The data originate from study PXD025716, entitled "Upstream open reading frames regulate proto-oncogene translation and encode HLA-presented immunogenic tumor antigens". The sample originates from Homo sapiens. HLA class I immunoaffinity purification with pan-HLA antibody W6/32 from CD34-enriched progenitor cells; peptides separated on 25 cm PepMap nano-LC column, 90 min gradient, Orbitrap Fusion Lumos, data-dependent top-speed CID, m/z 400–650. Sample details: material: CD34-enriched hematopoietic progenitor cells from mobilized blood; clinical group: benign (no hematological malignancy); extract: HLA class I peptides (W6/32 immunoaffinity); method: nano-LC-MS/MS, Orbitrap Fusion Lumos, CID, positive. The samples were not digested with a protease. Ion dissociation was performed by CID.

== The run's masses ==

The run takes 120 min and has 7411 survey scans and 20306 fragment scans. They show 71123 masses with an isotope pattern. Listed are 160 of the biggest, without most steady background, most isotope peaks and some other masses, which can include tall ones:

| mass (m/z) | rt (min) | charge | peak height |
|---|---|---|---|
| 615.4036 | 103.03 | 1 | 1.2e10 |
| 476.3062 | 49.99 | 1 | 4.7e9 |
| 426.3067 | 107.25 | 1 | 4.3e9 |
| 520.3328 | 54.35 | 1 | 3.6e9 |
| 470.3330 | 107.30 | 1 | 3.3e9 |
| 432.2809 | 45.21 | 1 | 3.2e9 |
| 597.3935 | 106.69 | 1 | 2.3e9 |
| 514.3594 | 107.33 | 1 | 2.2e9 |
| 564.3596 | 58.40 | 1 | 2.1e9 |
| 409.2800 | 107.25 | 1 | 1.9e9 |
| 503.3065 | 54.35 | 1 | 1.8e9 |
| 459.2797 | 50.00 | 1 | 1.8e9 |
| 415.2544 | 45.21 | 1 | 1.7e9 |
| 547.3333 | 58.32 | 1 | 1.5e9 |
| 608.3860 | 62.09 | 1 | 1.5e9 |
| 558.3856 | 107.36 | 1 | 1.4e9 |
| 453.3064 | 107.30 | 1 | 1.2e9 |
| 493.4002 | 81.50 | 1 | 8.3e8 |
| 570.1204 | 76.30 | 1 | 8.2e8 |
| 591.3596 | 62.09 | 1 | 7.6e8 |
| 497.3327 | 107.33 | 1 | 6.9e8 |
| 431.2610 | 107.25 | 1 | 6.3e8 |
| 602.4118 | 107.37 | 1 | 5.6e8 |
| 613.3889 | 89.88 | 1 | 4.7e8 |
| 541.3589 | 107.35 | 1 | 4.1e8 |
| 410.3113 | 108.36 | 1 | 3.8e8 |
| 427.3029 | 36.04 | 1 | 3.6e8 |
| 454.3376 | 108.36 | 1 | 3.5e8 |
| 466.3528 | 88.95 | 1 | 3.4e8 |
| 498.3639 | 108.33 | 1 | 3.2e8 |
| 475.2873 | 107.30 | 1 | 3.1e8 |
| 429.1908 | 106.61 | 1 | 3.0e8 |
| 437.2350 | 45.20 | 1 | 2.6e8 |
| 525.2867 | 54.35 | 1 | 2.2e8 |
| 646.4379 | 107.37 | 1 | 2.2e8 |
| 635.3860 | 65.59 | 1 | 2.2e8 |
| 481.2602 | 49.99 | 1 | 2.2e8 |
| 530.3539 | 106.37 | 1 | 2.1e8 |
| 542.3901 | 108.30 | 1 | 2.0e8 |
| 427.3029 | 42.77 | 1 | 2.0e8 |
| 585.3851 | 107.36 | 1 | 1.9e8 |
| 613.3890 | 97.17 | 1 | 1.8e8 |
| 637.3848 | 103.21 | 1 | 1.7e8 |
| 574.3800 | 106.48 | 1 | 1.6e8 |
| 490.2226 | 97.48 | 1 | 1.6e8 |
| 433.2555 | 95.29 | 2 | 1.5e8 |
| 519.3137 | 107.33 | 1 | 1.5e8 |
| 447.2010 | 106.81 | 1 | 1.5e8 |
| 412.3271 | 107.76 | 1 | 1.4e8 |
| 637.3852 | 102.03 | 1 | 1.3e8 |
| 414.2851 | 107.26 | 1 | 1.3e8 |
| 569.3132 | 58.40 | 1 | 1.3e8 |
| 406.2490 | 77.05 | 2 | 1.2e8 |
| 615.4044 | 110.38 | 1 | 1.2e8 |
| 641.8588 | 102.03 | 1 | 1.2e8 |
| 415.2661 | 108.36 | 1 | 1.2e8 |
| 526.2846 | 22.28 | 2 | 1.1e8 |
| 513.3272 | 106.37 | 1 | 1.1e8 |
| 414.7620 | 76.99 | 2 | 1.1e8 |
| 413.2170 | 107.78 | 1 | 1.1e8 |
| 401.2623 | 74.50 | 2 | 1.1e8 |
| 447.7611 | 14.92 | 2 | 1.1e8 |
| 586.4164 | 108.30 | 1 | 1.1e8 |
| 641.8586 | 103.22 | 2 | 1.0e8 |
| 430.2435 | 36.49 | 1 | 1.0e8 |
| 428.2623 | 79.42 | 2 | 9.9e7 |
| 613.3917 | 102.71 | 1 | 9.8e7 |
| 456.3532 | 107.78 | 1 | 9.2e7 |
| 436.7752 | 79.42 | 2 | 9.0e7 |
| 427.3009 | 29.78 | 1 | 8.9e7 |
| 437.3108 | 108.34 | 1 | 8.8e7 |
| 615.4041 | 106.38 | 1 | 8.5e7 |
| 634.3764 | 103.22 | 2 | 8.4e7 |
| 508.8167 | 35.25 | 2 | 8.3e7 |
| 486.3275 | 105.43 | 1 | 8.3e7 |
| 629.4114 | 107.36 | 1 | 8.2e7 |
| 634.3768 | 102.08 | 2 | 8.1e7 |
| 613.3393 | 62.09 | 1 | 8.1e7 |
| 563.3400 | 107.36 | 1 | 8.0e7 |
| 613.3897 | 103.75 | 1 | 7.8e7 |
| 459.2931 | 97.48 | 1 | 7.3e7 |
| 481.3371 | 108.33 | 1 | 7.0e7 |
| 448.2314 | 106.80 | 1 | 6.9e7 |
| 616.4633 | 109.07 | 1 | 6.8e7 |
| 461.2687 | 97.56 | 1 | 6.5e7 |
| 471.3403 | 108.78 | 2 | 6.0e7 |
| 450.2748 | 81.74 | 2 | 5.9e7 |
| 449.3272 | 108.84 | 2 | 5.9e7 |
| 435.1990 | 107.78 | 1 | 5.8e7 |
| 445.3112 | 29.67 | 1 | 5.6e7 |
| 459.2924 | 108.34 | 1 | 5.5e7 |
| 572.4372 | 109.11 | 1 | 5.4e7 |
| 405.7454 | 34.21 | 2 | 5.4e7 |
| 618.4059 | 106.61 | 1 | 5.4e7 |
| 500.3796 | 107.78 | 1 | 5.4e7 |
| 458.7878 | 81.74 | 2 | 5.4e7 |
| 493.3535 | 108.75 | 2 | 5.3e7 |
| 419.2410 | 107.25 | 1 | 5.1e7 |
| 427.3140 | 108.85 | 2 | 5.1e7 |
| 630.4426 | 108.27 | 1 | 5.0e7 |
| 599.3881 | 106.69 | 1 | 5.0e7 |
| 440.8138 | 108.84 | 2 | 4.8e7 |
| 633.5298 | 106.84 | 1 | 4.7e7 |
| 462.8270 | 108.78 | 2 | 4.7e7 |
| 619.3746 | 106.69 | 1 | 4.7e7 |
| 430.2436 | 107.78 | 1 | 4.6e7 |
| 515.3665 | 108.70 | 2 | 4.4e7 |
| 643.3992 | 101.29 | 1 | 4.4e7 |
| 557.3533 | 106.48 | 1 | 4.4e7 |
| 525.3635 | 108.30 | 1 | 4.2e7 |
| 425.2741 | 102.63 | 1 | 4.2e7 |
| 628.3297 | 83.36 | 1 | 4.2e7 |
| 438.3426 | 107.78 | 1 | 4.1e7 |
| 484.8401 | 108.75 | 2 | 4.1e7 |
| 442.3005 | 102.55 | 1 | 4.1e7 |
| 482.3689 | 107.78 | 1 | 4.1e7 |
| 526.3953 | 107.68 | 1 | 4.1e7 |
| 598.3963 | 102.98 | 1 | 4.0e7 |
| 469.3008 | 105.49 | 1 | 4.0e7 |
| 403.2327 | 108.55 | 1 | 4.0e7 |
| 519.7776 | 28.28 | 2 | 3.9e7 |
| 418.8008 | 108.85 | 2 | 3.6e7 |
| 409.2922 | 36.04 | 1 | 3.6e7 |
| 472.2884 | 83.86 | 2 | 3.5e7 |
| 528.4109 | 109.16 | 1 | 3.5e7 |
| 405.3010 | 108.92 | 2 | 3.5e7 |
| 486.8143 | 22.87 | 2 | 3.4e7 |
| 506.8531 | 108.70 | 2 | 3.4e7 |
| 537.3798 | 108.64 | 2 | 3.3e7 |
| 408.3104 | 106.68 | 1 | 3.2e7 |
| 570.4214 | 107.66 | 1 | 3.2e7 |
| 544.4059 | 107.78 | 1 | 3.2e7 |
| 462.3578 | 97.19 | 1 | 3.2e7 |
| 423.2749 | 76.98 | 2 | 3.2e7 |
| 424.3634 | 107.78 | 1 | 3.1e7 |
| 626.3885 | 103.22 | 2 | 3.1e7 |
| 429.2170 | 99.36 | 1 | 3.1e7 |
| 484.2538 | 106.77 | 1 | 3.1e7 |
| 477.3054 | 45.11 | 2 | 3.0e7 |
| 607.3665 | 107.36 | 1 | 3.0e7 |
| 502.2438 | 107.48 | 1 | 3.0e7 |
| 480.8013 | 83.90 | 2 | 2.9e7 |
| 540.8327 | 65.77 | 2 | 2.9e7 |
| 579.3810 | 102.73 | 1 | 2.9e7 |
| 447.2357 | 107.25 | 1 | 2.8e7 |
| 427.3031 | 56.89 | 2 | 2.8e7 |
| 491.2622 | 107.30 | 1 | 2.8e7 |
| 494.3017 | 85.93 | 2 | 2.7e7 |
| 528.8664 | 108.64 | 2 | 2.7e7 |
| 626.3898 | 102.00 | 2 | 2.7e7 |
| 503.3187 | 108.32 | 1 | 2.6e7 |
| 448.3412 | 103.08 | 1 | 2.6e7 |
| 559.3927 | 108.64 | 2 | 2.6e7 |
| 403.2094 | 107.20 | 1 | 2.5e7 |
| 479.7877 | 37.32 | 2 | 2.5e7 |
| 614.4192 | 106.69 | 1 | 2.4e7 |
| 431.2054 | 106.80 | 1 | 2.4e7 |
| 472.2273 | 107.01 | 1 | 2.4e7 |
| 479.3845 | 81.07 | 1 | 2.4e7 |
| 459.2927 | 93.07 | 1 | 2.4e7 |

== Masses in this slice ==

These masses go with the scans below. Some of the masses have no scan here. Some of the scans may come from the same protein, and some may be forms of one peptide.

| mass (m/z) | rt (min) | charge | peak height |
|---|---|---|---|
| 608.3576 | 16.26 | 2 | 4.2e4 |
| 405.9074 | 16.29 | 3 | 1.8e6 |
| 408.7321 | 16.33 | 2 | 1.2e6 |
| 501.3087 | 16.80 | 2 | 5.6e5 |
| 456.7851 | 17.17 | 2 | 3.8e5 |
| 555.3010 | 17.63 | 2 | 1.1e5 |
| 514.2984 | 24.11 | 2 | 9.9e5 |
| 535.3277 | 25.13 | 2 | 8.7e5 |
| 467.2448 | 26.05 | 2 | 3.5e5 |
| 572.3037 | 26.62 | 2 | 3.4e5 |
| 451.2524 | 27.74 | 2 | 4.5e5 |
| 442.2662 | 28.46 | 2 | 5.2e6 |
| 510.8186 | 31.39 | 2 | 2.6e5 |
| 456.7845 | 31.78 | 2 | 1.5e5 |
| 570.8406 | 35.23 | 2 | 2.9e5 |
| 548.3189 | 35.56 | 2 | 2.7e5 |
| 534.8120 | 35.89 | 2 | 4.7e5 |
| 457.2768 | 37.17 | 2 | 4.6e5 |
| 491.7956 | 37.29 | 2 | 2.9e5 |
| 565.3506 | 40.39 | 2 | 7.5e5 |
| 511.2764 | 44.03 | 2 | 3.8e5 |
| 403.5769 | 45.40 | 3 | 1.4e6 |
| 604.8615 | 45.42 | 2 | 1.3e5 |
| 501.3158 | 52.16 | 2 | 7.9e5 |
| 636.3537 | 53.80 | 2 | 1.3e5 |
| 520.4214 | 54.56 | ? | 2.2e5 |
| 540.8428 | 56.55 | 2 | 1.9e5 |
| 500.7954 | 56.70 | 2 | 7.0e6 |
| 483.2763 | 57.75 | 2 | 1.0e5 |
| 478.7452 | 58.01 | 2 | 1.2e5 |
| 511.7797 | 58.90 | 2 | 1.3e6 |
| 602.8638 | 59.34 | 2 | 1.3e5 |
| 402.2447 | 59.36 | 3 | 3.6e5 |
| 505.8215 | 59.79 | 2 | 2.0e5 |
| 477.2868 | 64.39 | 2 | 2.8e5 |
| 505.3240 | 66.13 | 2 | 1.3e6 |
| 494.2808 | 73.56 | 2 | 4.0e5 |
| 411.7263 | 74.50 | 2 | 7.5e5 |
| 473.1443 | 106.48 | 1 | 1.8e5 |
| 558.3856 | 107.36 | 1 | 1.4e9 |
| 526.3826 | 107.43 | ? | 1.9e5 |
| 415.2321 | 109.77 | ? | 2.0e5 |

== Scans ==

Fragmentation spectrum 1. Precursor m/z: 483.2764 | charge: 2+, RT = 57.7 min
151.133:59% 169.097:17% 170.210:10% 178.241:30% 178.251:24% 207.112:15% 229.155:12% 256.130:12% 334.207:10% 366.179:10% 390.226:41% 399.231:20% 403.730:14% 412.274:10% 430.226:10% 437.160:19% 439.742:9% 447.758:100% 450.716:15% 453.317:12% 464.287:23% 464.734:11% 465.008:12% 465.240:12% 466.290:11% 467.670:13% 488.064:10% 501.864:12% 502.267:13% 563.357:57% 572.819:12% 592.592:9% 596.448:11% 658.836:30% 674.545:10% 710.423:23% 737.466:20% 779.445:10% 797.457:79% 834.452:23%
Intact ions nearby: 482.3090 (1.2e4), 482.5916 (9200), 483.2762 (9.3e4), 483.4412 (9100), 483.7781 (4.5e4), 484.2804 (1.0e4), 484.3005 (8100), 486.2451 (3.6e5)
Peptide call: APSFVKGFL
Posterior probability: 0.99
Protein: ATP-dependent zinc metalloprotease YME1L1 (YME1L1, Q96TA2)
Identified fragments: y_8 2+ (447.758); y_7 (797.457); y_5 (563.357); y_7-H2O 2+ (390.226); y_6 (710.423); y_4 (464.287); b_8 (834.452); y_7 2+ (399.231); b_2 (169.097); b_5 (502.267); b_3 (256.130); y_7-H2O (779.445)

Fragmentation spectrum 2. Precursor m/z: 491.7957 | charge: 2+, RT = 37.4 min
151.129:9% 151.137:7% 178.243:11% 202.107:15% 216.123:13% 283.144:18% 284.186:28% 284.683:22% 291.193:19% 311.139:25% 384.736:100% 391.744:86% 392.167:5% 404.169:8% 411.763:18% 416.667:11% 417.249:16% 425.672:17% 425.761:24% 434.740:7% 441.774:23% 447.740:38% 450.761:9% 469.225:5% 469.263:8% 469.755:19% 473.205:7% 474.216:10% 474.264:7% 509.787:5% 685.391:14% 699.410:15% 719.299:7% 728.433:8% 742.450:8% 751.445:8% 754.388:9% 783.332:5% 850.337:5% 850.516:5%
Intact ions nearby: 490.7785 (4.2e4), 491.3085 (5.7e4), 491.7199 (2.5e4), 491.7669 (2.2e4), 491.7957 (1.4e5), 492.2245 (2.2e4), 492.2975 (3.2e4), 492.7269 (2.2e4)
Peptide call: unassigned

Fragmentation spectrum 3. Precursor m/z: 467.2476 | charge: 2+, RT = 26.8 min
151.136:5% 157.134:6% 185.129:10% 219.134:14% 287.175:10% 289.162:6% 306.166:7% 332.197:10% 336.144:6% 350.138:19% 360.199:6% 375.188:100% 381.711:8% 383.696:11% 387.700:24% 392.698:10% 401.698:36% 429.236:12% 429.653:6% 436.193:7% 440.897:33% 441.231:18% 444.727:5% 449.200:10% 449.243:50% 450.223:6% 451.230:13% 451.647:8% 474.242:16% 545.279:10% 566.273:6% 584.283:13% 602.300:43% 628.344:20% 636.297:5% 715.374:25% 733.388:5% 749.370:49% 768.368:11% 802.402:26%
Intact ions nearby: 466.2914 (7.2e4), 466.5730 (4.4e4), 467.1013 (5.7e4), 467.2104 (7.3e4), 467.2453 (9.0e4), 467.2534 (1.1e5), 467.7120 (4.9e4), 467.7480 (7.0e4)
Peptide call: ALFGANANR
Posterior probability: 0.99
Protein: V-type proton ATPase subunit E 1 (ATP6V1E1, P36543)
Identified fragments: y_7 2+ (375.188); y_7 (749.370); y_6 (602.300); y_4 (474.242); y_5 (545.279); b_3 (332.197); b_2 (185.129); a_2 (157.134); y_3 (360.199); y_2 (289.162)

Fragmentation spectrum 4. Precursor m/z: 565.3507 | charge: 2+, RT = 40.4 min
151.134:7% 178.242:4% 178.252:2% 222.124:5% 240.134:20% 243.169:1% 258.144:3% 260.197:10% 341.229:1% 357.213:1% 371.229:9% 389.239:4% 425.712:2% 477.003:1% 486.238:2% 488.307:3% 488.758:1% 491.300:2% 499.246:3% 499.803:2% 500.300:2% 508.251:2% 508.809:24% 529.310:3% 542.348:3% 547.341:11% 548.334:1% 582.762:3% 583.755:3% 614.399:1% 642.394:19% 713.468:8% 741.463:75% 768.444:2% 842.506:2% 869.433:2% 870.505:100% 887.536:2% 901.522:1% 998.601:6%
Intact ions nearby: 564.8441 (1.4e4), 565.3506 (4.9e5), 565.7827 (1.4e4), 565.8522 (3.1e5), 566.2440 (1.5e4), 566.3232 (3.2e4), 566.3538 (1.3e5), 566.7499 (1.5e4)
Peptide call: RLATSLVEKL
Posterior probability: 0.99
Protein: TBC1 domain family member 20 (TBC1D20, Q96BZ9)
Identified fragments: b_8 (870.505); b_7 (741.463); internal EK-H2O (240.134); b_6 (642.394); y_2 (260.197); y_3-H2O (371.229); a_7 (713.468); b_9 (998.601); y_3 (389.239); internal EK (258.144); y_4 (488.307); b_5 (529.310); b_9 2+ M+1 (500.300); b_9 2+ (499.803); y_8-H2O (842.506); y_2-NH3 (243.169); b_3 (341.229); internal VEK (357.213); a_6 (614.399)

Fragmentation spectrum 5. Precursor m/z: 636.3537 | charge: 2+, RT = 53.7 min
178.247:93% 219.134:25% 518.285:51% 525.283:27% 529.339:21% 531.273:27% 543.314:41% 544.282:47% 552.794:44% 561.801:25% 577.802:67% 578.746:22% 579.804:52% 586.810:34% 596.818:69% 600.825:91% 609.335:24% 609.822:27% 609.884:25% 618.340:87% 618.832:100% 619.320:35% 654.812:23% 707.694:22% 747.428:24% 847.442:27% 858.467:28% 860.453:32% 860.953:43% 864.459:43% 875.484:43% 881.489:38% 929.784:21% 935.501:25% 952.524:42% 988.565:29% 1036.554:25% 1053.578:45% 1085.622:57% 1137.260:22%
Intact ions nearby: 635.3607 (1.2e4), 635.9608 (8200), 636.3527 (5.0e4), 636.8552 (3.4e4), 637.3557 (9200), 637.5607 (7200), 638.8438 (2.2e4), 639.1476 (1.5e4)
Peptide call: WPIQKEVATSL
Posterior probability: 0.99
Protein: TRPM8 channel-associated factor 1 (TCAF1, Q9Y4C2)
Identified fragments: y_10 (1085.622); b_9-H2O 2+ (518.285); b_9 (1053.578); y_8 (875.484); b_7-NH3 (864.459); b_8 (952.524); y_10 2+ (543.314); b_7 (881.489); y_9 (988.565); y_8-NH3 (858.467); b_4 (525.283); b_10-H2O 2+ (561.801); b_9-NH3 (1036.554); y_2 (219.134); b_8-NH3 (935.501); y_7 (747.428)

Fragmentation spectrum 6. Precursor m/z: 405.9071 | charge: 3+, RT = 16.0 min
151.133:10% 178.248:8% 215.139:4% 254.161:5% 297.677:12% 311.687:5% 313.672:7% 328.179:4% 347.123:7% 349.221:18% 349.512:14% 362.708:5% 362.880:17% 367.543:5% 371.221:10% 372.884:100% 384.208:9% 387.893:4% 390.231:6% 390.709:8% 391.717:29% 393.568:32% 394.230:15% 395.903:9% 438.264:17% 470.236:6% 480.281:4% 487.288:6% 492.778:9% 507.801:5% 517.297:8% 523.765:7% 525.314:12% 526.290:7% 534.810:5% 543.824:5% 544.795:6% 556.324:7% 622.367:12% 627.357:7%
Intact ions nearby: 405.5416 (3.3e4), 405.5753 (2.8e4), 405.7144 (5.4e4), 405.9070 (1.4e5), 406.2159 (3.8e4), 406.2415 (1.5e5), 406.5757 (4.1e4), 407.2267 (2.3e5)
Peptide call: SPRPRPPGRPV
Posterior probability: 0.90
Protein: Dual specificity mitogen-activated protein kinase kinase 2 (MAP2K2, P36507)
Identified fragments: y_8 2+ (438.264); b_5 2+ (297.677); y_5 (525.314); y_6 (622.367); b_9-NH3 2+ (492.778); y_10-NH3 2+ (556.324); y_6 2+ (311.687); y_9-NH3 2+ (507.801); y_2 (215.139)

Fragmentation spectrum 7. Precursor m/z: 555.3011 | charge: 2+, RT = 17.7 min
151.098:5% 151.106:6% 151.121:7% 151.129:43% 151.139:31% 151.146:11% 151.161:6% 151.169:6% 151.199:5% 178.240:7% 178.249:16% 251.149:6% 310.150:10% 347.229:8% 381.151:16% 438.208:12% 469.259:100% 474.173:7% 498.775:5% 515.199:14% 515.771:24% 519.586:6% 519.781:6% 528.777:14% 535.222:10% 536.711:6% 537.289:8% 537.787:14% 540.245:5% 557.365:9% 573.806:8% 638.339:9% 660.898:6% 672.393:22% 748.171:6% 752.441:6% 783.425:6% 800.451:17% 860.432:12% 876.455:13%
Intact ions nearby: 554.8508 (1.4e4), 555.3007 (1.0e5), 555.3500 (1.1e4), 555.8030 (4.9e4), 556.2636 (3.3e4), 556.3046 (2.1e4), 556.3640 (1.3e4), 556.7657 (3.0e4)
Peptide call: ATHQDPLLSK
Posterior probability: 0.99
Protein: Consortin (CNST, Q6PJW8)
Identified fragments: y_8 2+ (469.259); y_6 (672.393); y_7 (800.451); internal HQD (381.151); b_8 (876.455); b_4 (438.208); b_3 (310.150); b_5-H2O (535.222); y_5 (557.365); y_3 (347.229); y_7-NH3 (783.425); y_9 2+ (519.781)

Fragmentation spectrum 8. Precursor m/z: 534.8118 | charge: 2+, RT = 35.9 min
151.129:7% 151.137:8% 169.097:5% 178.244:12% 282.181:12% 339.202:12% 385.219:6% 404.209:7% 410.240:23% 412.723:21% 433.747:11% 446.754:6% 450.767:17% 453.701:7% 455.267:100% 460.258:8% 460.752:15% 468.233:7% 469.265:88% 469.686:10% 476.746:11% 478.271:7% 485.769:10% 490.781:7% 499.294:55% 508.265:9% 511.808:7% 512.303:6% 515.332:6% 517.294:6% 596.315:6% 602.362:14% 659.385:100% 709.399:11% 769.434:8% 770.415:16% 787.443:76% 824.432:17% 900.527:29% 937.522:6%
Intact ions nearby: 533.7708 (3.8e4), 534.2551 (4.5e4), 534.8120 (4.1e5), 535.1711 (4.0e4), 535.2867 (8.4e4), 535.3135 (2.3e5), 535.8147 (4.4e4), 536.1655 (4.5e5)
Peptide call: APIQGSRNLL
Posterior probability: 0.99
Protein: Hypoxia-inducible factor 1-alpha (HIF1A, Q16665)
Identified fragments: y_6 (659.385); b_9 2+ (469.265); y_7 (787.443); y_9 2+ (499.294); y_8 (900.527); b_4 (410.240); b_8 2+ (412.723); y_8 2+ (450.767); b_8 (824.432); y_7-NH3 (770.415); b_9-NH3 2+ (460.752); y_5 (602.362); b_3 (282.181); internal PIQ (339.202); b_9-H2O 2+ (460.258); y_7-H2O (769.434); b_8-NH3 2+ (404.209); y_9-NH3 2+ (490.781); y_7-H2O 2+ (385.219); b_9 (937.522); y_4 (515.332); b_2 (169.097)

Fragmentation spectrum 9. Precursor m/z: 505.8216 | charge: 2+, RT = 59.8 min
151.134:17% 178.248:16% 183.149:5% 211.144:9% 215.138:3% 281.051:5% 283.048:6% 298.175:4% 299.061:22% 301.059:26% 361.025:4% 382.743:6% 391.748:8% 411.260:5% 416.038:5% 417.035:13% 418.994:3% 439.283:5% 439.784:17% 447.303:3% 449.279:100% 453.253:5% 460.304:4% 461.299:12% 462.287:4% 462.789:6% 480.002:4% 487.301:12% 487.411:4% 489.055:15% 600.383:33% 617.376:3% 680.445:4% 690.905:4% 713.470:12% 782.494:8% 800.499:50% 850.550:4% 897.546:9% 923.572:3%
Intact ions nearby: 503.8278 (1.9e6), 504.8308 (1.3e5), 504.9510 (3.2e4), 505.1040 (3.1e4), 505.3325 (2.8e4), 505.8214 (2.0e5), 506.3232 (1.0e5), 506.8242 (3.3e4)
Peptide call: LPSLLRLGAA
Posterior probability: 0.99
Protein: Peptidoglycan recognition protein 1 (PGLYRP1, O75594)
Identified fragments: y_9 2+ (449.279); y_8 (800.499); y_6 (600.383); y_5 (487.301); b_9 2+ (461.299); y_7 (713.470); y_9 (897.546); b_2 (211.144); y_8-H2O 2+ (391.748); y_8-H2O (782.494); b_4 (411.260); a_2 (183.149); b_3 (298.175); b_6 (680.445); b_8 (850.550)

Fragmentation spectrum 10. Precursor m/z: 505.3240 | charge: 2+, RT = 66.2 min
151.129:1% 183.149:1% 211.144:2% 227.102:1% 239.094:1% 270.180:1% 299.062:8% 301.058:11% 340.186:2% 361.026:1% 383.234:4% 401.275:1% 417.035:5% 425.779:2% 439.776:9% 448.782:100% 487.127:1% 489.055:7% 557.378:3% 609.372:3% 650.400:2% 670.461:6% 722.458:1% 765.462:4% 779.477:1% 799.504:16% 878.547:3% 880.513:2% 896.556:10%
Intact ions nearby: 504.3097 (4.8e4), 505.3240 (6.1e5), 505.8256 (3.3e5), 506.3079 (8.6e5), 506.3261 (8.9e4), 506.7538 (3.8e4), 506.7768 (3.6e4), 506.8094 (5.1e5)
Peptide call: IPELRLGVL
Posterior probability: 0.99
Protein: Arf-GAP with GTPase, ANK repeat and PH domain-containing protein 2 (AGAP2, Q99490)
Identified fragments: y_8 2+ (448.782); y_7 (799.504); y_8 (896.556); b_8 2+ (439.776); y_6 (670.461); b_5 (609.372); b_8 (878.547); y_5 (557.378); b_3 (340.186); b_2 (211.144); a_2 (183.149); b_7 (779.477); internal PE (227.102); y_4 (401.275); b_6 (722.458); y_3-H2O (270.180)

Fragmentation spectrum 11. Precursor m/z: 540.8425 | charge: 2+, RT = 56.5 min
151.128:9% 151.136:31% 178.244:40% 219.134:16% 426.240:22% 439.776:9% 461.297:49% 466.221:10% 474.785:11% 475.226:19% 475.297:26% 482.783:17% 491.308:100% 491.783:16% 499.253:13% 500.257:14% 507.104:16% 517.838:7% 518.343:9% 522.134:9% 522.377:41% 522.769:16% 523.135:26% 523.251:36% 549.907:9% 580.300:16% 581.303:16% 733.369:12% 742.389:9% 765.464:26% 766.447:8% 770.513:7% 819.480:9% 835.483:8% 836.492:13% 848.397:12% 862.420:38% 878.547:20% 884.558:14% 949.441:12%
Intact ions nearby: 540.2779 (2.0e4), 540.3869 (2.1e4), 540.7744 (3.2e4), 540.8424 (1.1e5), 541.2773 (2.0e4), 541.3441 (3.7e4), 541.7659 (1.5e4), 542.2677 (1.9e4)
Peptide call: VPNKLGGVLAL
Posterior probability: 0.99
Protein: Cytochrome b (MT-CYB, P00156)
Identified fragments: y_10 2+ (491.308); b_8 (765.464); b_10 2+ (475.297); b_9 (878.547); y_9 (884.558); b_9 2+ (439.776); y_8 (770.513)

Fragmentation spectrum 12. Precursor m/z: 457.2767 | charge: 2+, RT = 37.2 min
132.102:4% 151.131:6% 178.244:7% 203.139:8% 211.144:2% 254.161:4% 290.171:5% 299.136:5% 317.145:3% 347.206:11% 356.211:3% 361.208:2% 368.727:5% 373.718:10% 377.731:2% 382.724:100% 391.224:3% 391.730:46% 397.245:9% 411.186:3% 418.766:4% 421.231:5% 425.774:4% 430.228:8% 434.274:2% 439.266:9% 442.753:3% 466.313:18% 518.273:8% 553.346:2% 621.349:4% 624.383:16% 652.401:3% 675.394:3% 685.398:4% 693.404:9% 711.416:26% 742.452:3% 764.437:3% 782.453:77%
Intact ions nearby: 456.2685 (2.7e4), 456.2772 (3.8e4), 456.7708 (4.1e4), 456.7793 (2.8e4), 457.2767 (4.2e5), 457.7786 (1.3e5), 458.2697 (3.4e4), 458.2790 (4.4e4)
Peptide call: RPLVSASAL
Posterior probability: 0.99
Protein: Adenylyltransferase and sulfurtransferase MOCS3 (MOCS3, O95396)
Identified fragments: b_8-H2O 2+ (382.724); b_8 (782.453); b_8 2+ (391.730); b_7 (711.416); b_4 (466.313); b_6 (624.383); b_7-H2O 2+ (347.206); b_7-H2O (693.404); internal PLVS (397.245); y_2 (203.139); y_5-H2O (430.228); y_3 (290.171); y_1 (132.102); b_2 (254.161); b_7 2+ (356.211); internal SASA (317.145); b_8-H2O (764.437); y_4 (361.208); internal PL (211.144); b_5 (553.346)

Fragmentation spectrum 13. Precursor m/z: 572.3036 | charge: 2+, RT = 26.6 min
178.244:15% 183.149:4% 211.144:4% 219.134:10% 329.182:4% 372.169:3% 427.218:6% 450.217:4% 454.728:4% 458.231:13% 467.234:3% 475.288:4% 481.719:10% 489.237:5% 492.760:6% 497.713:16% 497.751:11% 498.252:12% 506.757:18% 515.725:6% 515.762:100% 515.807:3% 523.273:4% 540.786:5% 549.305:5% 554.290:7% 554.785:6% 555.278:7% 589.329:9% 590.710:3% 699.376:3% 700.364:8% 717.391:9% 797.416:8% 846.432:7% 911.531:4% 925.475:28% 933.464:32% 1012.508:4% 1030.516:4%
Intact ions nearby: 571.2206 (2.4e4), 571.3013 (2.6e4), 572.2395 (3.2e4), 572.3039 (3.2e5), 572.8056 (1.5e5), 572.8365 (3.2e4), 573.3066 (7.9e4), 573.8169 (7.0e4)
Peptide call: LPSEQNKGASL
Posterior probability: 0.99
Protein: Hematopoietically-expressed homeobox protein HHEX (HHEX, Q03014)
Identified fragments: y_10 2+ (515.762); y_9 (933.464); b_9 (925.475); b_10 2+ (506.757); y_9-H2O 2+ (458.231); b_10-H2O 2+ M+1 (498.252); b_10-H2O 2+ (497.751); y_2 (219.134); y_7 (717.391); y_6 (589.329); b_7 (797.416); y_7-NH3 (700.364); y_8 (846.432); b_5 (555.278); b_4 (427.218); y_5 (475.288); a_2 (183.149); y_10 (1030.516); y_4-H2O (329.182); b_9-NH3 2+ (454.728); b_10 (1012.508); b_2 (211.144); y_7-H2O (699.376); y_9 2+ (467.234)

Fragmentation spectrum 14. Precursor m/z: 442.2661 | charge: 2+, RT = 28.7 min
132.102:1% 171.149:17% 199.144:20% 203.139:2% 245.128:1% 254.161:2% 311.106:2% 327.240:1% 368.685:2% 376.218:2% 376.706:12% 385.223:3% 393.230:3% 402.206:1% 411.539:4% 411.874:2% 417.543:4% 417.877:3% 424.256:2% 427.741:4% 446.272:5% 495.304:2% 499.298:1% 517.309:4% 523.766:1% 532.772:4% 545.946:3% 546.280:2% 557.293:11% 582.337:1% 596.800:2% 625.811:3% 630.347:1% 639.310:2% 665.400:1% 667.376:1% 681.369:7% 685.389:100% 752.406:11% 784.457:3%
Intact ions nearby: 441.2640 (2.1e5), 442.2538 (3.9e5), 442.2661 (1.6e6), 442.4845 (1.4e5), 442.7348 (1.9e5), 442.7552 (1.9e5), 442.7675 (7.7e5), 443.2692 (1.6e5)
Peptide call: VVKPPGSSL
Posterior probability: 0.95
Protein: Ubiquitin carboxyl-terminal hydrolase BAP1 (BAP1, Q92560)
Identified fragments: y_7 (685.389); b_2 (199.144); a_2 (171.149); y_6 (557.293); y_8 (784.457); y_1 (132.102); b_7 (665.400); y_7-H2O (667.376); b_3 (327.240)

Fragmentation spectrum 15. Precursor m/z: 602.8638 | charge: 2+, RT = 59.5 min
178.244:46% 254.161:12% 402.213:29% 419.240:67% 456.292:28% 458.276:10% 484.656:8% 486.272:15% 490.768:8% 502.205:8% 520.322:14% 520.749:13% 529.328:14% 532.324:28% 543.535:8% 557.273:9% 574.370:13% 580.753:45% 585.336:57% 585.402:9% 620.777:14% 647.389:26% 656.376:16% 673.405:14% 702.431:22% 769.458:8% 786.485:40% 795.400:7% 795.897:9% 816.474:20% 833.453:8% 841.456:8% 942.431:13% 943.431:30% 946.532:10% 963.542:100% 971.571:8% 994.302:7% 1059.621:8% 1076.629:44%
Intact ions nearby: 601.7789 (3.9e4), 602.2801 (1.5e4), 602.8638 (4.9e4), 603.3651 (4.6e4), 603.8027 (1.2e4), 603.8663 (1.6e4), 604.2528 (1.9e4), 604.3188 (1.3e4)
Peptide call: KIFNVAIPRF
Posterior probability: 0.99
Protein: F-box only protein 3 (FBXO3, Q9UK99)
Identified fragments: y_8 (963.542); y_3 (419.240); b_5-NH3 (585.336); y_9 (1076.629); b_7 (786.485); y_3-NH3 (402.213); y_4 (532.324); y_6 (702.431); y_7 (816.474); b_6-NH3 (656.376); b_4-NH3 (486.272); b_9 2+ (520.322); b_6 (673.405); internal PR (254.161); b_7-NH3 (769.458)

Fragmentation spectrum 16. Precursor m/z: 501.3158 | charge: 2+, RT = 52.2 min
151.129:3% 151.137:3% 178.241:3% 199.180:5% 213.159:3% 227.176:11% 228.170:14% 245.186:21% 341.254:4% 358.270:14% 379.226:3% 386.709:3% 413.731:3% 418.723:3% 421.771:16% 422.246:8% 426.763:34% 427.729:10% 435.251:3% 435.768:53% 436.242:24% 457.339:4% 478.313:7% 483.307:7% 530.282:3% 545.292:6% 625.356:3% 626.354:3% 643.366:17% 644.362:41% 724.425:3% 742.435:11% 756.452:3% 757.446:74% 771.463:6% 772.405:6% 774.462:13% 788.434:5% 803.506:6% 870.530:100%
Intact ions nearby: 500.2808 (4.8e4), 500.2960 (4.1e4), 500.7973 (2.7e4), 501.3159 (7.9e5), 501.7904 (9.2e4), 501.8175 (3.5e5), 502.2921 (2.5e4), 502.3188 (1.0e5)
Peptide call: VKTDTVLIL
Posterior probability: 0.99
Protein: Calcyclin-binding protein (CACYBP, Q9HB71)
Identified fragments: b_8 (870.530); b_7 (757.446); b_8 2+ (435.768); b_6 (644.362); b_8-H2O 2+ (426.763); y_2 (245.186); y_3 (358.270); b_2 (228.170); y_7 (774.462); y_2-H2O (227.176); b_5 (545.292); y_4 (457.339); b_7 2+ (379.226); b_6-H2O (626.354); internal VL (213.159); y_7-H2O (756.452)

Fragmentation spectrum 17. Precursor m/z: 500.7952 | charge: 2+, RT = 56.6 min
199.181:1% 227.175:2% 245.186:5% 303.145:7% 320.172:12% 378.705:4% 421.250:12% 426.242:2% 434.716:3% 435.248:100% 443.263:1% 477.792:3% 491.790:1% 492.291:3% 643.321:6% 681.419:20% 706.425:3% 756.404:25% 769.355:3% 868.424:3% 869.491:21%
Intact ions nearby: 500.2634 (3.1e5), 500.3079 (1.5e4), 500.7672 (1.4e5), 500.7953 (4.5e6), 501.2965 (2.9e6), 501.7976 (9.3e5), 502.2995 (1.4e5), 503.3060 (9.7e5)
Peptide call: YRPPELLL
Posterior probability: 0.99
Protein: Cyclin-dependent kinase 9 (CDK9, P50750) (or a close relative)
Identified fragments: b_7 2+ (435.248); b_6 (756.404); b_7 (869.491); y_6 (681.419); b_2 (320.172); b_2-NH3 (303.145); b_5 (643.321); y_2 (245.186); b_6 2+ (378.705); b_7-H2O 2+ (426.242); y_2-H2O (227.175); parent-H2O 2+ (491.790)

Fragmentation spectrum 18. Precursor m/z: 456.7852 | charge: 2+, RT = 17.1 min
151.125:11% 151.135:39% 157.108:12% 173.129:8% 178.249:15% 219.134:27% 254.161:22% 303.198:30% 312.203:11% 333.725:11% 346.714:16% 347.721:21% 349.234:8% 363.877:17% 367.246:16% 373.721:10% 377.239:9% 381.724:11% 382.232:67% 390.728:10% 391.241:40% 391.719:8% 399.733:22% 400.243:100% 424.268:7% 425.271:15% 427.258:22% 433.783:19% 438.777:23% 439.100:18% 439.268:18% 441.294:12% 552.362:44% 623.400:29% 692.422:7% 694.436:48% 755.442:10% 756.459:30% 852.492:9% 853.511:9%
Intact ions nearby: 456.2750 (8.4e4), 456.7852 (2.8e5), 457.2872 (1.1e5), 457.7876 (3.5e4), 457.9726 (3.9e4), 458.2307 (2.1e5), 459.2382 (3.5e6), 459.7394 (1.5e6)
Peptide call: RPLGKAASL
Posterior probability: 0.99
Protein: Eukaryotic translation initiation factor 4 gamma 1 (EIF4G1, Q04637)
Identified fragments: b_8-H2O 2+ (382.232); b_7 (694.436); b_5 (552.362); b_8 2+ (391.241); y_8 (756.459); b_6-H2O 2+ (303.198); b_6 (623.400); y_2 (219.134); b_2 (254.161); b_7 2+ (347.721); b_3 (367.246); b_6 2+ (312.203); b_3-H2O (349.234); b_4 (424.268)

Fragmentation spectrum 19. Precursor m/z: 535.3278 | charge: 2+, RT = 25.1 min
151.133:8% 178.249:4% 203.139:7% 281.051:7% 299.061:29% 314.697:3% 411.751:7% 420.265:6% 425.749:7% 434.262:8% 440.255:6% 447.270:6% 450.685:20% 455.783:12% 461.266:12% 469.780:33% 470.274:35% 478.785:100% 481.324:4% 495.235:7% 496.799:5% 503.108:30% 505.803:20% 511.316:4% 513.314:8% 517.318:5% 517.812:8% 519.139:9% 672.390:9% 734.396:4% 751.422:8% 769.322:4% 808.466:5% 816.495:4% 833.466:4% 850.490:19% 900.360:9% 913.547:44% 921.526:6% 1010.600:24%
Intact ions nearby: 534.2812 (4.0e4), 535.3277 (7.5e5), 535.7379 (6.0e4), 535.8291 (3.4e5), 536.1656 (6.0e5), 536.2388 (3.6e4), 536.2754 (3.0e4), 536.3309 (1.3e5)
Peptide call: RPLRSTGVAL
Posterior probability: 0.90
Identified fragments: y_9 (913.547); b_9 2+ (469.780); b_8-NH3 (850.490); b_9-NH3 2+ (461.266); b_7-NH3 (751.422); b_8 2+ (434.262); b_8-NH3 2+ (425.749); y_2 (203.139); b_9-NH3 (921.526); y_8 (816.495)

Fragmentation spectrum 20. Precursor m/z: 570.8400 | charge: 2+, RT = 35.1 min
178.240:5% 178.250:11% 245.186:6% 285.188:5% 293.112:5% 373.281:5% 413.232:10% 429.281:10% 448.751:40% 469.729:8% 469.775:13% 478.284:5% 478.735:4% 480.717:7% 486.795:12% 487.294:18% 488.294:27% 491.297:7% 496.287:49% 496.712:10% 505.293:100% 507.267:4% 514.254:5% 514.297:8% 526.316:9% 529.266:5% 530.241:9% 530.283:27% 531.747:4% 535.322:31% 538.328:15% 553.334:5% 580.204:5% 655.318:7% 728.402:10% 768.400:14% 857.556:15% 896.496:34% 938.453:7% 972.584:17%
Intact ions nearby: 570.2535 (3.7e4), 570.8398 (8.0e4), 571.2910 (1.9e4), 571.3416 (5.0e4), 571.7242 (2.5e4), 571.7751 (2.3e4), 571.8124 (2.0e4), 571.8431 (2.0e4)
Peptide call: APDSQRLKLL
Posterior probability: 0.99
Protein: Structural maintenance of chromosomes protein 3 (SMC3, Q9UQE7)
Identified fragments: b_9 2+ (505.293); b_9-H2O 2+ (496.287); b_8 2+ (448.751); b_8 (896.496); y_9 2+ (535.322); y_8 (972.584); y_7 (857.556); b_7 (768.400); y_8 2+ (486.795); y_7 2+ (429.281); y_9-H2O 2+ (526.316); b_6 (655.318); y_2 (245.186); y_8-NH3 2+ (478.284); y_3 (373.281)

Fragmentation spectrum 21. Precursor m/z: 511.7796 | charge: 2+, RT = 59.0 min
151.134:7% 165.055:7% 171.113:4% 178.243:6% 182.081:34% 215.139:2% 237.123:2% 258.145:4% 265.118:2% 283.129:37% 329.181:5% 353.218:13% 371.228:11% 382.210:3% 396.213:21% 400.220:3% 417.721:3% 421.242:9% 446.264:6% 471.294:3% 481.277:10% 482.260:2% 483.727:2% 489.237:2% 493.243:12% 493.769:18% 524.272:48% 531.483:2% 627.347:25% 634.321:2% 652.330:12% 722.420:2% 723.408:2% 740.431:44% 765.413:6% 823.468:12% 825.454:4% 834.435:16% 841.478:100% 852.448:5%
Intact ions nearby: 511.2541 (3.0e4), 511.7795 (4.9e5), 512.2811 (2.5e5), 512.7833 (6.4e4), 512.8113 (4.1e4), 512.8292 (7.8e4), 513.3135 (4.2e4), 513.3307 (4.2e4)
Peptide call: AVSLQQLTY
Posterior probability: 0.99
Protein: Poly(A) RNA polymerase GLD2 (TENT2, Q6PIY7)
Identified fragments: b_8 (841.478); y_4 (524.272); b_7 (740.431); y_2 (283.129); y_1 (182.081); b_6 (627.347); y_3 (396.213); y_7-H2O (834.435); b_4-H2O (353.218); y_5 (652.330); b_8-H2O (823.468); b_4 (371.228); b_5-H2O (481.277); y_6 (765.413); y_7 (852.448); internal SLQ (329.181); b_2 (171.113); b_3 (258.145); b_5-NH3 (482.260); y_5-H2O (634.321); internal LT (215.139); b_7-NH3 (723.408); y_2-H2O (265.118); b_7-H2O (722.420)

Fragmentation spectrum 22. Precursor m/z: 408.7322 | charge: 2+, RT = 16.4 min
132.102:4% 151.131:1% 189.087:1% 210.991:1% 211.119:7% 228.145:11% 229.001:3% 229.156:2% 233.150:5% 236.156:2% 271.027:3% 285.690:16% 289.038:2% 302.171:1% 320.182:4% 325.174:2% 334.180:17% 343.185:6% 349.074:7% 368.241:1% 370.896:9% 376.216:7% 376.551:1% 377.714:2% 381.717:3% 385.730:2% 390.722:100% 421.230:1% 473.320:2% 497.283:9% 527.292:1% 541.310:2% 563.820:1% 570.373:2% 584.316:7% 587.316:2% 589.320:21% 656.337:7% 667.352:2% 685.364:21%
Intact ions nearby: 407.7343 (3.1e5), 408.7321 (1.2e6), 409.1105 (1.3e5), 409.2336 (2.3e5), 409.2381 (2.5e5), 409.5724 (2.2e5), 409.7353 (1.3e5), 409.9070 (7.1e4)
Peptide call: ARPATSTL
Posterior probability: 0.99
Protein: Eukaryotic translation initiation factor 4 gamma 1 (EIF4G1, Q04637)
Identified fragments: b_7 (685.364); y_6 (589.320); b_7-H2O 2+ (334.180); b_2 (228.145); b_5 (497.283); b_2-NH3 (211.119); b_6 (584.316); b_7 2+ (343.185); y_2 (233.150); y_3 (320.182); y_1 (132.102); b_7-H2O (667.352); y_4 (421.230); y_3-H2O (302.171)

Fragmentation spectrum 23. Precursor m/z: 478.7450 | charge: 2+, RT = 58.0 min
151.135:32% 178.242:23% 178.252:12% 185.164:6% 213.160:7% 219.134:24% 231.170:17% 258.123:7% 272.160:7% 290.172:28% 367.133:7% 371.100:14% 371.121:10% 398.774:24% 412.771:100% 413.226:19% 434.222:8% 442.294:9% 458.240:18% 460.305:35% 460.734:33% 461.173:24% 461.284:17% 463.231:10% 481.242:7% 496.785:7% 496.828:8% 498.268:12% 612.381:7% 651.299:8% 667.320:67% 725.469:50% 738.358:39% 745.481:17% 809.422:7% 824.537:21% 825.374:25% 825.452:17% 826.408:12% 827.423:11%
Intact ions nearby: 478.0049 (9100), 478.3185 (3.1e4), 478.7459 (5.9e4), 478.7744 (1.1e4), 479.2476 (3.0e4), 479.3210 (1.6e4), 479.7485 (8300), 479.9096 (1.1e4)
Peptide call: APNPTWASL
Posterior probability: 0.98
Protein: Arf-GAP with GTPase, ANK repeat and PH domain-containing protein 2 (AGAP2, Q99490)
Identified fragments: b_6 (667.320); b_7 (738.358); y_3 (290.172); y_2 (219.134); y_4-H2O (458.240); b_5-H2O (463.231); b_5 (481.242); y_3-H2O (272.160)

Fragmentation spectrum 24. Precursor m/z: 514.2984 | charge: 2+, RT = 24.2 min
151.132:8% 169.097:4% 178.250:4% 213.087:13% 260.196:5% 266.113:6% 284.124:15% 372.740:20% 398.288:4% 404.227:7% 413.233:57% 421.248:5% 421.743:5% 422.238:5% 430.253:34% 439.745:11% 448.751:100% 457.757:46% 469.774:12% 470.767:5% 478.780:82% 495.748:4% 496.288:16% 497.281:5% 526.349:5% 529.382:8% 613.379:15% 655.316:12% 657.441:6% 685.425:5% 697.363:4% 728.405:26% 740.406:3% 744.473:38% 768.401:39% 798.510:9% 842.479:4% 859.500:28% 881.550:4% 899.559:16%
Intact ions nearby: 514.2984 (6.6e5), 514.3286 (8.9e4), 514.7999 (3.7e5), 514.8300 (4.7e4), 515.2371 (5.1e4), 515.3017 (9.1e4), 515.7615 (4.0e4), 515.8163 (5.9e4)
Relative to scan 20, the neutral mass is about 113.08 Da lighter. The peaks in common include that scan's b_6, b_7 and b_8 2+. Shifted by that mass, divided by the ion's charge: that scan's y_3 to 260.196 (y_2 here), y_7 to 744.473 (y_6 here), y_7 2+ to 372.740 (y_6 2+ here), y_8 to 859.500 (y_7 here), y_8 2+ to 430.253 (y_7 2+ here).
Peptide call: APDSQRLKL
Posterior probability: 0.99
Protein: Structural maintenance of chromosomes protein 3 (SMC3, Q9UQE7)
Identified fragments: b_8 2+ (448.751); y_8 2+ (478.780); b_7 (768.401); y_6 (744.473); y_7 2+ (430.253); y_7 (859.500); y_6 2+ (372.740); b_3 (284.124); internal PD (213.087); y_8-H2O 2+ (469.774); b_6 (655.316); b_8-H2O 2+ (439.745); y_4 (529.382); b_3-H2O (266.113); y_5 (657.441); y_2 (260.196); y_7-H2O 2+ (421.248); internal QRLK (526.349); y_7-NH3 2+ (421.743); internal RLK (398.288); y_7-NH3 (842.479); internal PDSQRL (697.363); b_2 (169.097); a_7 (740.406)

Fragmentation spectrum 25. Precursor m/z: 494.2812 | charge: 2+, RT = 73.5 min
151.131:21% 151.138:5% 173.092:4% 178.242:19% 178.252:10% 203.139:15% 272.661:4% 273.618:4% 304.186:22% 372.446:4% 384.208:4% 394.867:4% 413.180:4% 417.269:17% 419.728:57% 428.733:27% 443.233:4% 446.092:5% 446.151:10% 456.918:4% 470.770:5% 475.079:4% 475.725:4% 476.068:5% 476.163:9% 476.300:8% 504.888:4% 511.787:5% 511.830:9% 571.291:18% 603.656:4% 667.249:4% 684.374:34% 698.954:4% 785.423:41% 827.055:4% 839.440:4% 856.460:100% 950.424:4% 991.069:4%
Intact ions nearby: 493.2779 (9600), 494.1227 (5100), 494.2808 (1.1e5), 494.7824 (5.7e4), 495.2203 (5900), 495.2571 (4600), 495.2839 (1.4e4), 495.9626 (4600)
Peptide call: MPTIQITAL
Posterior probability: 0.90
Could also be: GRQQTLTAI, 0.05
The evidence is split between these peptides.
Protein: HEAT repeat-containing protein 1 (HEATR1, Q9H583)
Identified fragments under the best match: b_8 (856.460); b_7 (785.423); b_6 (684.374); y_3 (304.186); b_5 (571.291); y_4 (417.269); y_2 (203.139); b_4 (443.233); b_8-NH3 (839.440); internal TA (173.092)

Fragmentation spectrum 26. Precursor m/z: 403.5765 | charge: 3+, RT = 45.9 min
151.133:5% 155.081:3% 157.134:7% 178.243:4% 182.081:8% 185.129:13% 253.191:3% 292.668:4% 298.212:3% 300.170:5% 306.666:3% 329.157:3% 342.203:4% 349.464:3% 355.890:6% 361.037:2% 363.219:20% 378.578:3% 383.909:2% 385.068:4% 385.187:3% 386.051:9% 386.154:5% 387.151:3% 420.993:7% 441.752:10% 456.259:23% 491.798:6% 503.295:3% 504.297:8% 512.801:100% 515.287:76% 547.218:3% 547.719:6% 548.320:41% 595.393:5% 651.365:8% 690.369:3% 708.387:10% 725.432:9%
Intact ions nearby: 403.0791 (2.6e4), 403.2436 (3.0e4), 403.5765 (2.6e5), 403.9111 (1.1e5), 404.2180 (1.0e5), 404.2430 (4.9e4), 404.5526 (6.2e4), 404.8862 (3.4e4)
Peptide call: IALWPPVREK
Posterior probability: 0.90
Protein: TRPM8 channel-associated factor 1 (TCAF1, Q9Y4C2)
Identified fragments: y_8 2+ (512.801); y_9 2+ (548.320); y_7 2+ (456.259); y_6 2+ (363.219); b_2 (185.129); y_6 (725.432); a_2 (157.134); internal LW (300.170); y_8 3+ (342.203); b_3 (298.212)

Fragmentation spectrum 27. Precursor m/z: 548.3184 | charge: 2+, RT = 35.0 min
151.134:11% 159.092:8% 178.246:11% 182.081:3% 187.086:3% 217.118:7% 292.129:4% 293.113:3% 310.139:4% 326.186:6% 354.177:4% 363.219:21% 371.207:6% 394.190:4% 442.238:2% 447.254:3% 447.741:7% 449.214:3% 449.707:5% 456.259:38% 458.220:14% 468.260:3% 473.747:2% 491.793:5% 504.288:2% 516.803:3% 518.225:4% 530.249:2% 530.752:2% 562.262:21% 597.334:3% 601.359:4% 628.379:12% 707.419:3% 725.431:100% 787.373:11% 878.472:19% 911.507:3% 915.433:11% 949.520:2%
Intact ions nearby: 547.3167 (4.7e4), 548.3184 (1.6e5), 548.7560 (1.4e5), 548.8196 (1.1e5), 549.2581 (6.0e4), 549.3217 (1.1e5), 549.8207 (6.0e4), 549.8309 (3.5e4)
Relative to scan 26, the neutral mass is about 113.09 Da lighter. Shared peaks include that scan's y_6, y_6 2+ and y_7 2+.
Peptide call: ALWPPVREK
Posterior probability: 0.99
Protein: TRPM8 channel-associated factor 1 (TCAF1, Q9Y4C2)
Identified fragments: y_6 (725.431); y_7 2+ (456.259); y_6 2+ (363.219); y_5 (628.379); Imm-W (159.092); y_7-NH3 2+ (447.741); b_3 (371.207); y_7-H2O 2+ (447.254); b_4 (468.260); y_6-H2O (707.419); y_7 (911.507); b_8 (949.520); y_8-NH3 2+ (504.288)

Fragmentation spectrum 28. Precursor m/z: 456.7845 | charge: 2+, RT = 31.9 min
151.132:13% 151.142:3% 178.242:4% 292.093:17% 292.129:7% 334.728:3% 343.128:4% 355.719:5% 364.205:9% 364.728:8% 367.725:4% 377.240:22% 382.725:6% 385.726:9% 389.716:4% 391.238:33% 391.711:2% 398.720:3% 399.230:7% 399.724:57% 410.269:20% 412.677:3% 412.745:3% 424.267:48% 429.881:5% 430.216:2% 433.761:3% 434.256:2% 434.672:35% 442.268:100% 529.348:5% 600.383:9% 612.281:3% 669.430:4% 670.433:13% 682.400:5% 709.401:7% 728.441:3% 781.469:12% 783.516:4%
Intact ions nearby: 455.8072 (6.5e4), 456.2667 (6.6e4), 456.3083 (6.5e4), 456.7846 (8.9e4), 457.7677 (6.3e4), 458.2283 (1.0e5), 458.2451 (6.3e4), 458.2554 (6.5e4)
Peptide call: LAQAARAVL
Posterior probability: 0.60
Could also be: ALQARLGAL, 0.30; ALQALRQI, 0.05
The evidence is split between these peptides.
Protein: DNA-binding protein RFX2 (RFX2, P48378) (or a close relative), if the peptide is right
Identified fragments under the best match: b_8 2+ (391.238); b_8 (781.469); y_6 (600.383); y_7 2+ (364.728); b_8-NH3 2+ (382.725); b_7 (682.400); y_5 (529.348); y_7 (728.441)

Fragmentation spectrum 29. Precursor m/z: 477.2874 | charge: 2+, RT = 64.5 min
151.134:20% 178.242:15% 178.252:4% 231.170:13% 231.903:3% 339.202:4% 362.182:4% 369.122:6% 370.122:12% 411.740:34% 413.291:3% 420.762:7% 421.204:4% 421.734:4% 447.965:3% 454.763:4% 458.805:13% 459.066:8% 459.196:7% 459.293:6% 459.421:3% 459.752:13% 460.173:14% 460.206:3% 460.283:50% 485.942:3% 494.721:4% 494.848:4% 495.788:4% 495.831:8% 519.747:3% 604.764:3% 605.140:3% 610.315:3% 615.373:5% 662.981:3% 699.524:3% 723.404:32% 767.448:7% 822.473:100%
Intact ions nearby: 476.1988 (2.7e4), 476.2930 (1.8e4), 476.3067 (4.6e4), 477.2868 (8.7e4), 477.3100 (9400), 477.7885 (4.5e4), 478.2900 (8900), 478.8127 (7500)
Peptide call: LPQPSSIVL
Posterior probability: 0.98
Protein: Zinc finger CCHC domain-containing protein 8 (ZCCHC8, Q6NZY4)
Identified fragments: b_8 (822.473); b_7 (723.404); y_2 (231.170); y_6 (615.373); b_3 (339.202); b_6 (610.315)

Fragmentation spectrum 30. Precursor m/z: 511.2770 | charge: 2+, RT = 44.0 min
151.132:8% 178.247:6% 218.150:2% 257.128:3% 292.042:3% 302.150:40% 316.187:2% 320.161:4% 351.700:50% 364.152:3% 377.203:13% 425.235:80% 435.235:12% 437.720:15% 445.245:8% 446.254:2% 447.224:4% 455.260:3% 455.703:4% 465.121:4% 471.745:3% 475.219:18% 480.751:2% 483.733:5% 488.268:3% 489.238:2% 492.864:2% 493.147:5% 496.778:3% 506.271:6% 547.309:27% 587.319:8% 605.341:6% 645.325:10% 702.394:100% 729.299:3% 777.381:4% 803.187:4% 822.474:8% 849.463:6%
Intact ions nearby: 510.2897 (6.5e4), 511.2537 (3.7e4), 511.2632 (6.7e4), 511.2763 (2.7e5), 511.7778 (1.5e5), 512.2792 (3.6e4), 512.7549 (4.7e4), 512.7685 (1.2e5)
Peptide call: ATFPVAPRY
Posterior probability: 0.99
Protein: Probable ATP-dependent RNA helicase DHX37 (DHX37, Q8IY37)
Identified fragments: y_6 (702.394); y_7 2+ (425.235); y_6 2+ (351.700); b_3-H2O (302.150); y_3 (435.235); b_6 (587.319); internal TFPV (445.245); y_7 (849.463); y_5 (605.341); y_4 (506.271); b_3 (320.161)

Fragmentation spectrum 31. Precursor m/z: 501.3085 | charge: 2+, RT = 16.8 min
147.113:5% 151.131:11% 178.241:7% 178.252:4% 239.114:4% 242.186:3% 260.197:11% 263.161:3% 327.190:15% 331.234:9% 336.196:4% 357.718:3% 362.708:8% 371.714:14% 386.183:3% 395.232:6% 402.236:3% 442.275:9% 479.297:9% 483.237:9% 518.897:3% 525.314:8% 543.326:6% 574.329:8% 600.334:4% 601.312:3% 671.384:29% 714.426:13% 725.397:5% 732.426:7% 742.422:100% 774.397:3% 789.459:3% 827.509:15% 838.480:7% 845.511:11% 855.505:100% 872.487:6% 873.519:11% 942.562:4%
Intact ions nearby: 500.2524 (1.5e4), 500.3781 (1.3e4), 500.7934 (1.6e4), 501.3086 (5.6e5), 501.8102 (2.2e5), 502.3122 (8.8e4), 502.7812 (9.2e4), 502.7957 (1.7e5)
Peptide call: RITATQALK
Posterior probability: 0.99
Protein: Cyclin-dependent kinase 7 (CDK7, P50613)
Identified fragments: b_8 (855.505); b_7 (742.422); b_6 (671.384); b_6-H2O 2+ (327.190); a_8 (827.509); b_7 2+ (371.714); a_7 (714.426); y_8 (845.511); y_2 (260.197); b_4 (442.275); y_3 (331.234); b_5-H2O (525.314); b_7-H2O 2+ (362.708); b_8-NH3 (838.480); y_7 (732.426); b_5 (543.326); b_7-NH3 (725.397); y_1 (147.113); b_6 2+ (336.196); b_5-H2O 2+ (263.161); y_2-H2O (242.186)

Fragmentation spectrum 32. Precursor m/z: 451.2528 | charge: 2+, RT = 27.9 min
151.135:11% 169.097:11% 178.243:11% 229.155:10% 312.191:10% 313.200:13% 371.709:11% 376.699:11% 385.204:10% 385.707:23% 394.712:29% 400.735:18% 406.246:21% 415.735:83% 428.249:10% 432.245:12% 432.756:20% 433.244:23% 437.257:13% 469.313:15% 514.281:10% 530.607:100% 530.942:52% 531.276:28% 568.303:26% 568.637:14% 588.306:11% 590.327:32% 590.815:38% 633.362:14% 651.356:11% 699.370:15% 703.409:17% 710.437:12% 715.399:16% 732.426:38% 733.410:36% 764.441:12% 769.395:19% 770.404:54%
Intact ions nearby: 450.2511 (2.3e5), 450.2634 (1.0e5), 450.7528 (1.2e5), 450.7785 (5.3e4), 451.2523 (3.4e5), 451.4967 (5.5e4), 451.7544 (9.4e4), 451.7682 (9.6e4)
Peptide call: APSKVTDAL
Posterior probability: 0.99
Protein: Charged multivesicular body protein 3 (CHMP3, Q9Y3E7)
Identified fragments: y_8 2+ (415.735); b_8 (770.404); y_7 (733.410); b_8 2+ (385.707); y_7-H2O (715.399); b_7 (699.370); b_8-H2O 2+ (376.699); b_2 (169.097)

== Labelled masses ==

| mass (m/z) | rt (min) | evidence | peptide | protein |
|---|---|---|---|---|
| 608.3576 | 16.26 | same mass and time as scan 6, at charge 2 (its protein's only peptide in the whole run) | SPRPRPPGRPV | MAP2K2 (rests on one peptide) |
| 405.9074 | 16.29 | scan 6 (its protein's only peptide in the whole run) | SPRPRPPGRPV | MAP2K2 (rests on one peptide) |
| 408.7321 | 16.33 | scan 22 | ARPATSTL | EIF4G1 |
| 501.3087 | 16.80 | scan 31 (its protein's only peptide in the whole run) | RITATQALK | CDK7 (rests on one peptide) |
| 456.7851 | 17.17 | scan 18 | RPLGKAASL | EIF4G1 |
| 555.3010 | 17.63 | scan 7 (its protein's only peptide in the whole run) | ATHQDPLLSK | CNST (rests on one peptide) |
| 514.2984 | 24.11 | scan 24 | APDSQRLKL | SMC3 |
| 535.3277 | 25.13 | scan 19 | RPLRSTGVAL | - |
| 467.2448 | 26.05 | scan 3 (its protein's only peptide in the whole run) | ALFGANANR | ATP6V1E1 (rests on one peptide) |
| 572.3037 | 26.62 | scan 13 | LPSEQNKGASL | HHEX |
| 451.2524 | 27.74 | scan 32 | APSKVTDAL | CHMP3 |
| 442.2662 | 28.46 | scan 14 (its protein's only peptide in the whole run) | VVKPPGSSL | BAP1 (rests on one peptide) |
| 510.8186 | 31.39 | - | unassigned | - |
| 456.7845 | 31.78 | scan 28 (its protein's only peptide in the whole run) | LAQAARAVL (uncertain) | RFX2 (or a close relative), if the peptide is right (rests on one peptide) |
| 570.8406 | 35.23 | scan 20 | APDSQRLKLL | SMC3 |
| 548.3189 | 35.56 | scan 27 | ALWPPVREK | TCAF1 |
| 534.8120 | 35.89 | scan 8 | APIQGSRNLL | HIF1A |
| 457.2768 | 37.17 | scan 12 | RPLVSASAL | MOCS3 |
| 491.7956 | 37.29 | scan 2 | unassigned | - |
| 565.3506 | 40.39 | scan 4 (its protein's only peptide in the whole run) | RLATSLVEKL | TBC1D20 (rests on one peptide) |
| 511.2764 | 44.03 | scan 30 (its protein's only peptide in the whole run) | ATFPVAPRY | DHX37 (rests on one peptide) |
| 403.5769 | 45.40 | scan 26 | IALWPPVREK | TCAF1 |
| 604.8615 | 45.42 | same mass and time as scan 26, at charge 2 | IALWPPVREK | TCAF1 |
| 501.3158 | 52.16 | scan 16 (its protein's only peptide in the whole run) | VKTDTVLIL | CACYBP (rests on one peptide) |
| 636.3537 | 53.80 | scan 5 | WPIQKEVATSL | TCAF1 |
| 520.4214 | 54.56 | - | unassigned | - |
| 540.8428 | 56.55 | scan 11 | VPNKLGGVLAL | MT-CYB |
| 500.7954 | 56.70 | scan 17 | YRPPELLL | CDK9 (or a close relative) |
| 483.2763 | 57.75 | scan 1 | APSFVKGFL | YME1L1 |
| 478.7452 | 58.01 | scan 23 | APNPTWASL | AGAP2 |
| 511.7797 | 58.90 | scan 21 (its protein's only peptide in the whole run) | AVSLQQLTY | TENT2 (rests on one peptide) |
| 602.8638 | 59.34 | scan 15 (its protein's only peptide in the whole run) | KIFNVAIPRF | FBXO3 (rests on one peptide) |
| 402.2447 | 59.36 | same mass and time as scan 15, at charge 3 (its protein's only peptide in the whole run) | KIFNVAIPRF | FBXO3 (rests on one peptide) |
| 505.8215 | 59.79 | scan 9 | LPSLLRLGAA | PGLYRP1 |
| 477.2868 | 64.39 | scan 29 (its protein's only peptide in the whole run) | LPQPSSIVL | ZCCHC8 (rests on one peptide) |
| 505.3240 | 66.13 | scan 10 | IPELRLGVL | AGAP2 |
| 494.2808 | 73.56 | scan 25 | MPTIQITAL | HEATR1 |
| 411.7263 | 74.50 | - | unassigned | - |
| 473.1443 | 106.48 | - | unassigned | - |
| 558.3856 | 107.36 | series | likely a PEG-type polymer or detergent, in a series with steps of C2H4O | - |
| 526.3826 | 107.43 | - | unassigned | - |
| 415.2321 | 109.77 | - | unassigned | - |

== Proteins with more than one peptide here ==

- Scans 5, 26 and 27: 3 peptides of TRPM8 channel-associated factor 1 (TCAF1, Q9Y4C2). These scans cover residues 800-809 and 890-900 of its 921 residues.
- Scans 10 and 23: 2 peptides of Arf-GAP with GTPase, ANK repeat and PH domain-containing protein 2 (AGAP2, Q99490). These scans cover residues 404-412 and 951-959 of its 1192 residues.
- Scans 18 and 22: 2 peptides of Eukaryotic translation initiation factor 4 gamma 1 (EIF4G1, Q04637). These scans cover residues 1113-1120 and 1367-1375 of its 1599 residues.
- Scans 20 and 24: 2 peptides of Structural maintenance of chromosomes protein 3 (SMC3, Q9UQE7). These scans cover residues 150-159 of its 1217 residues.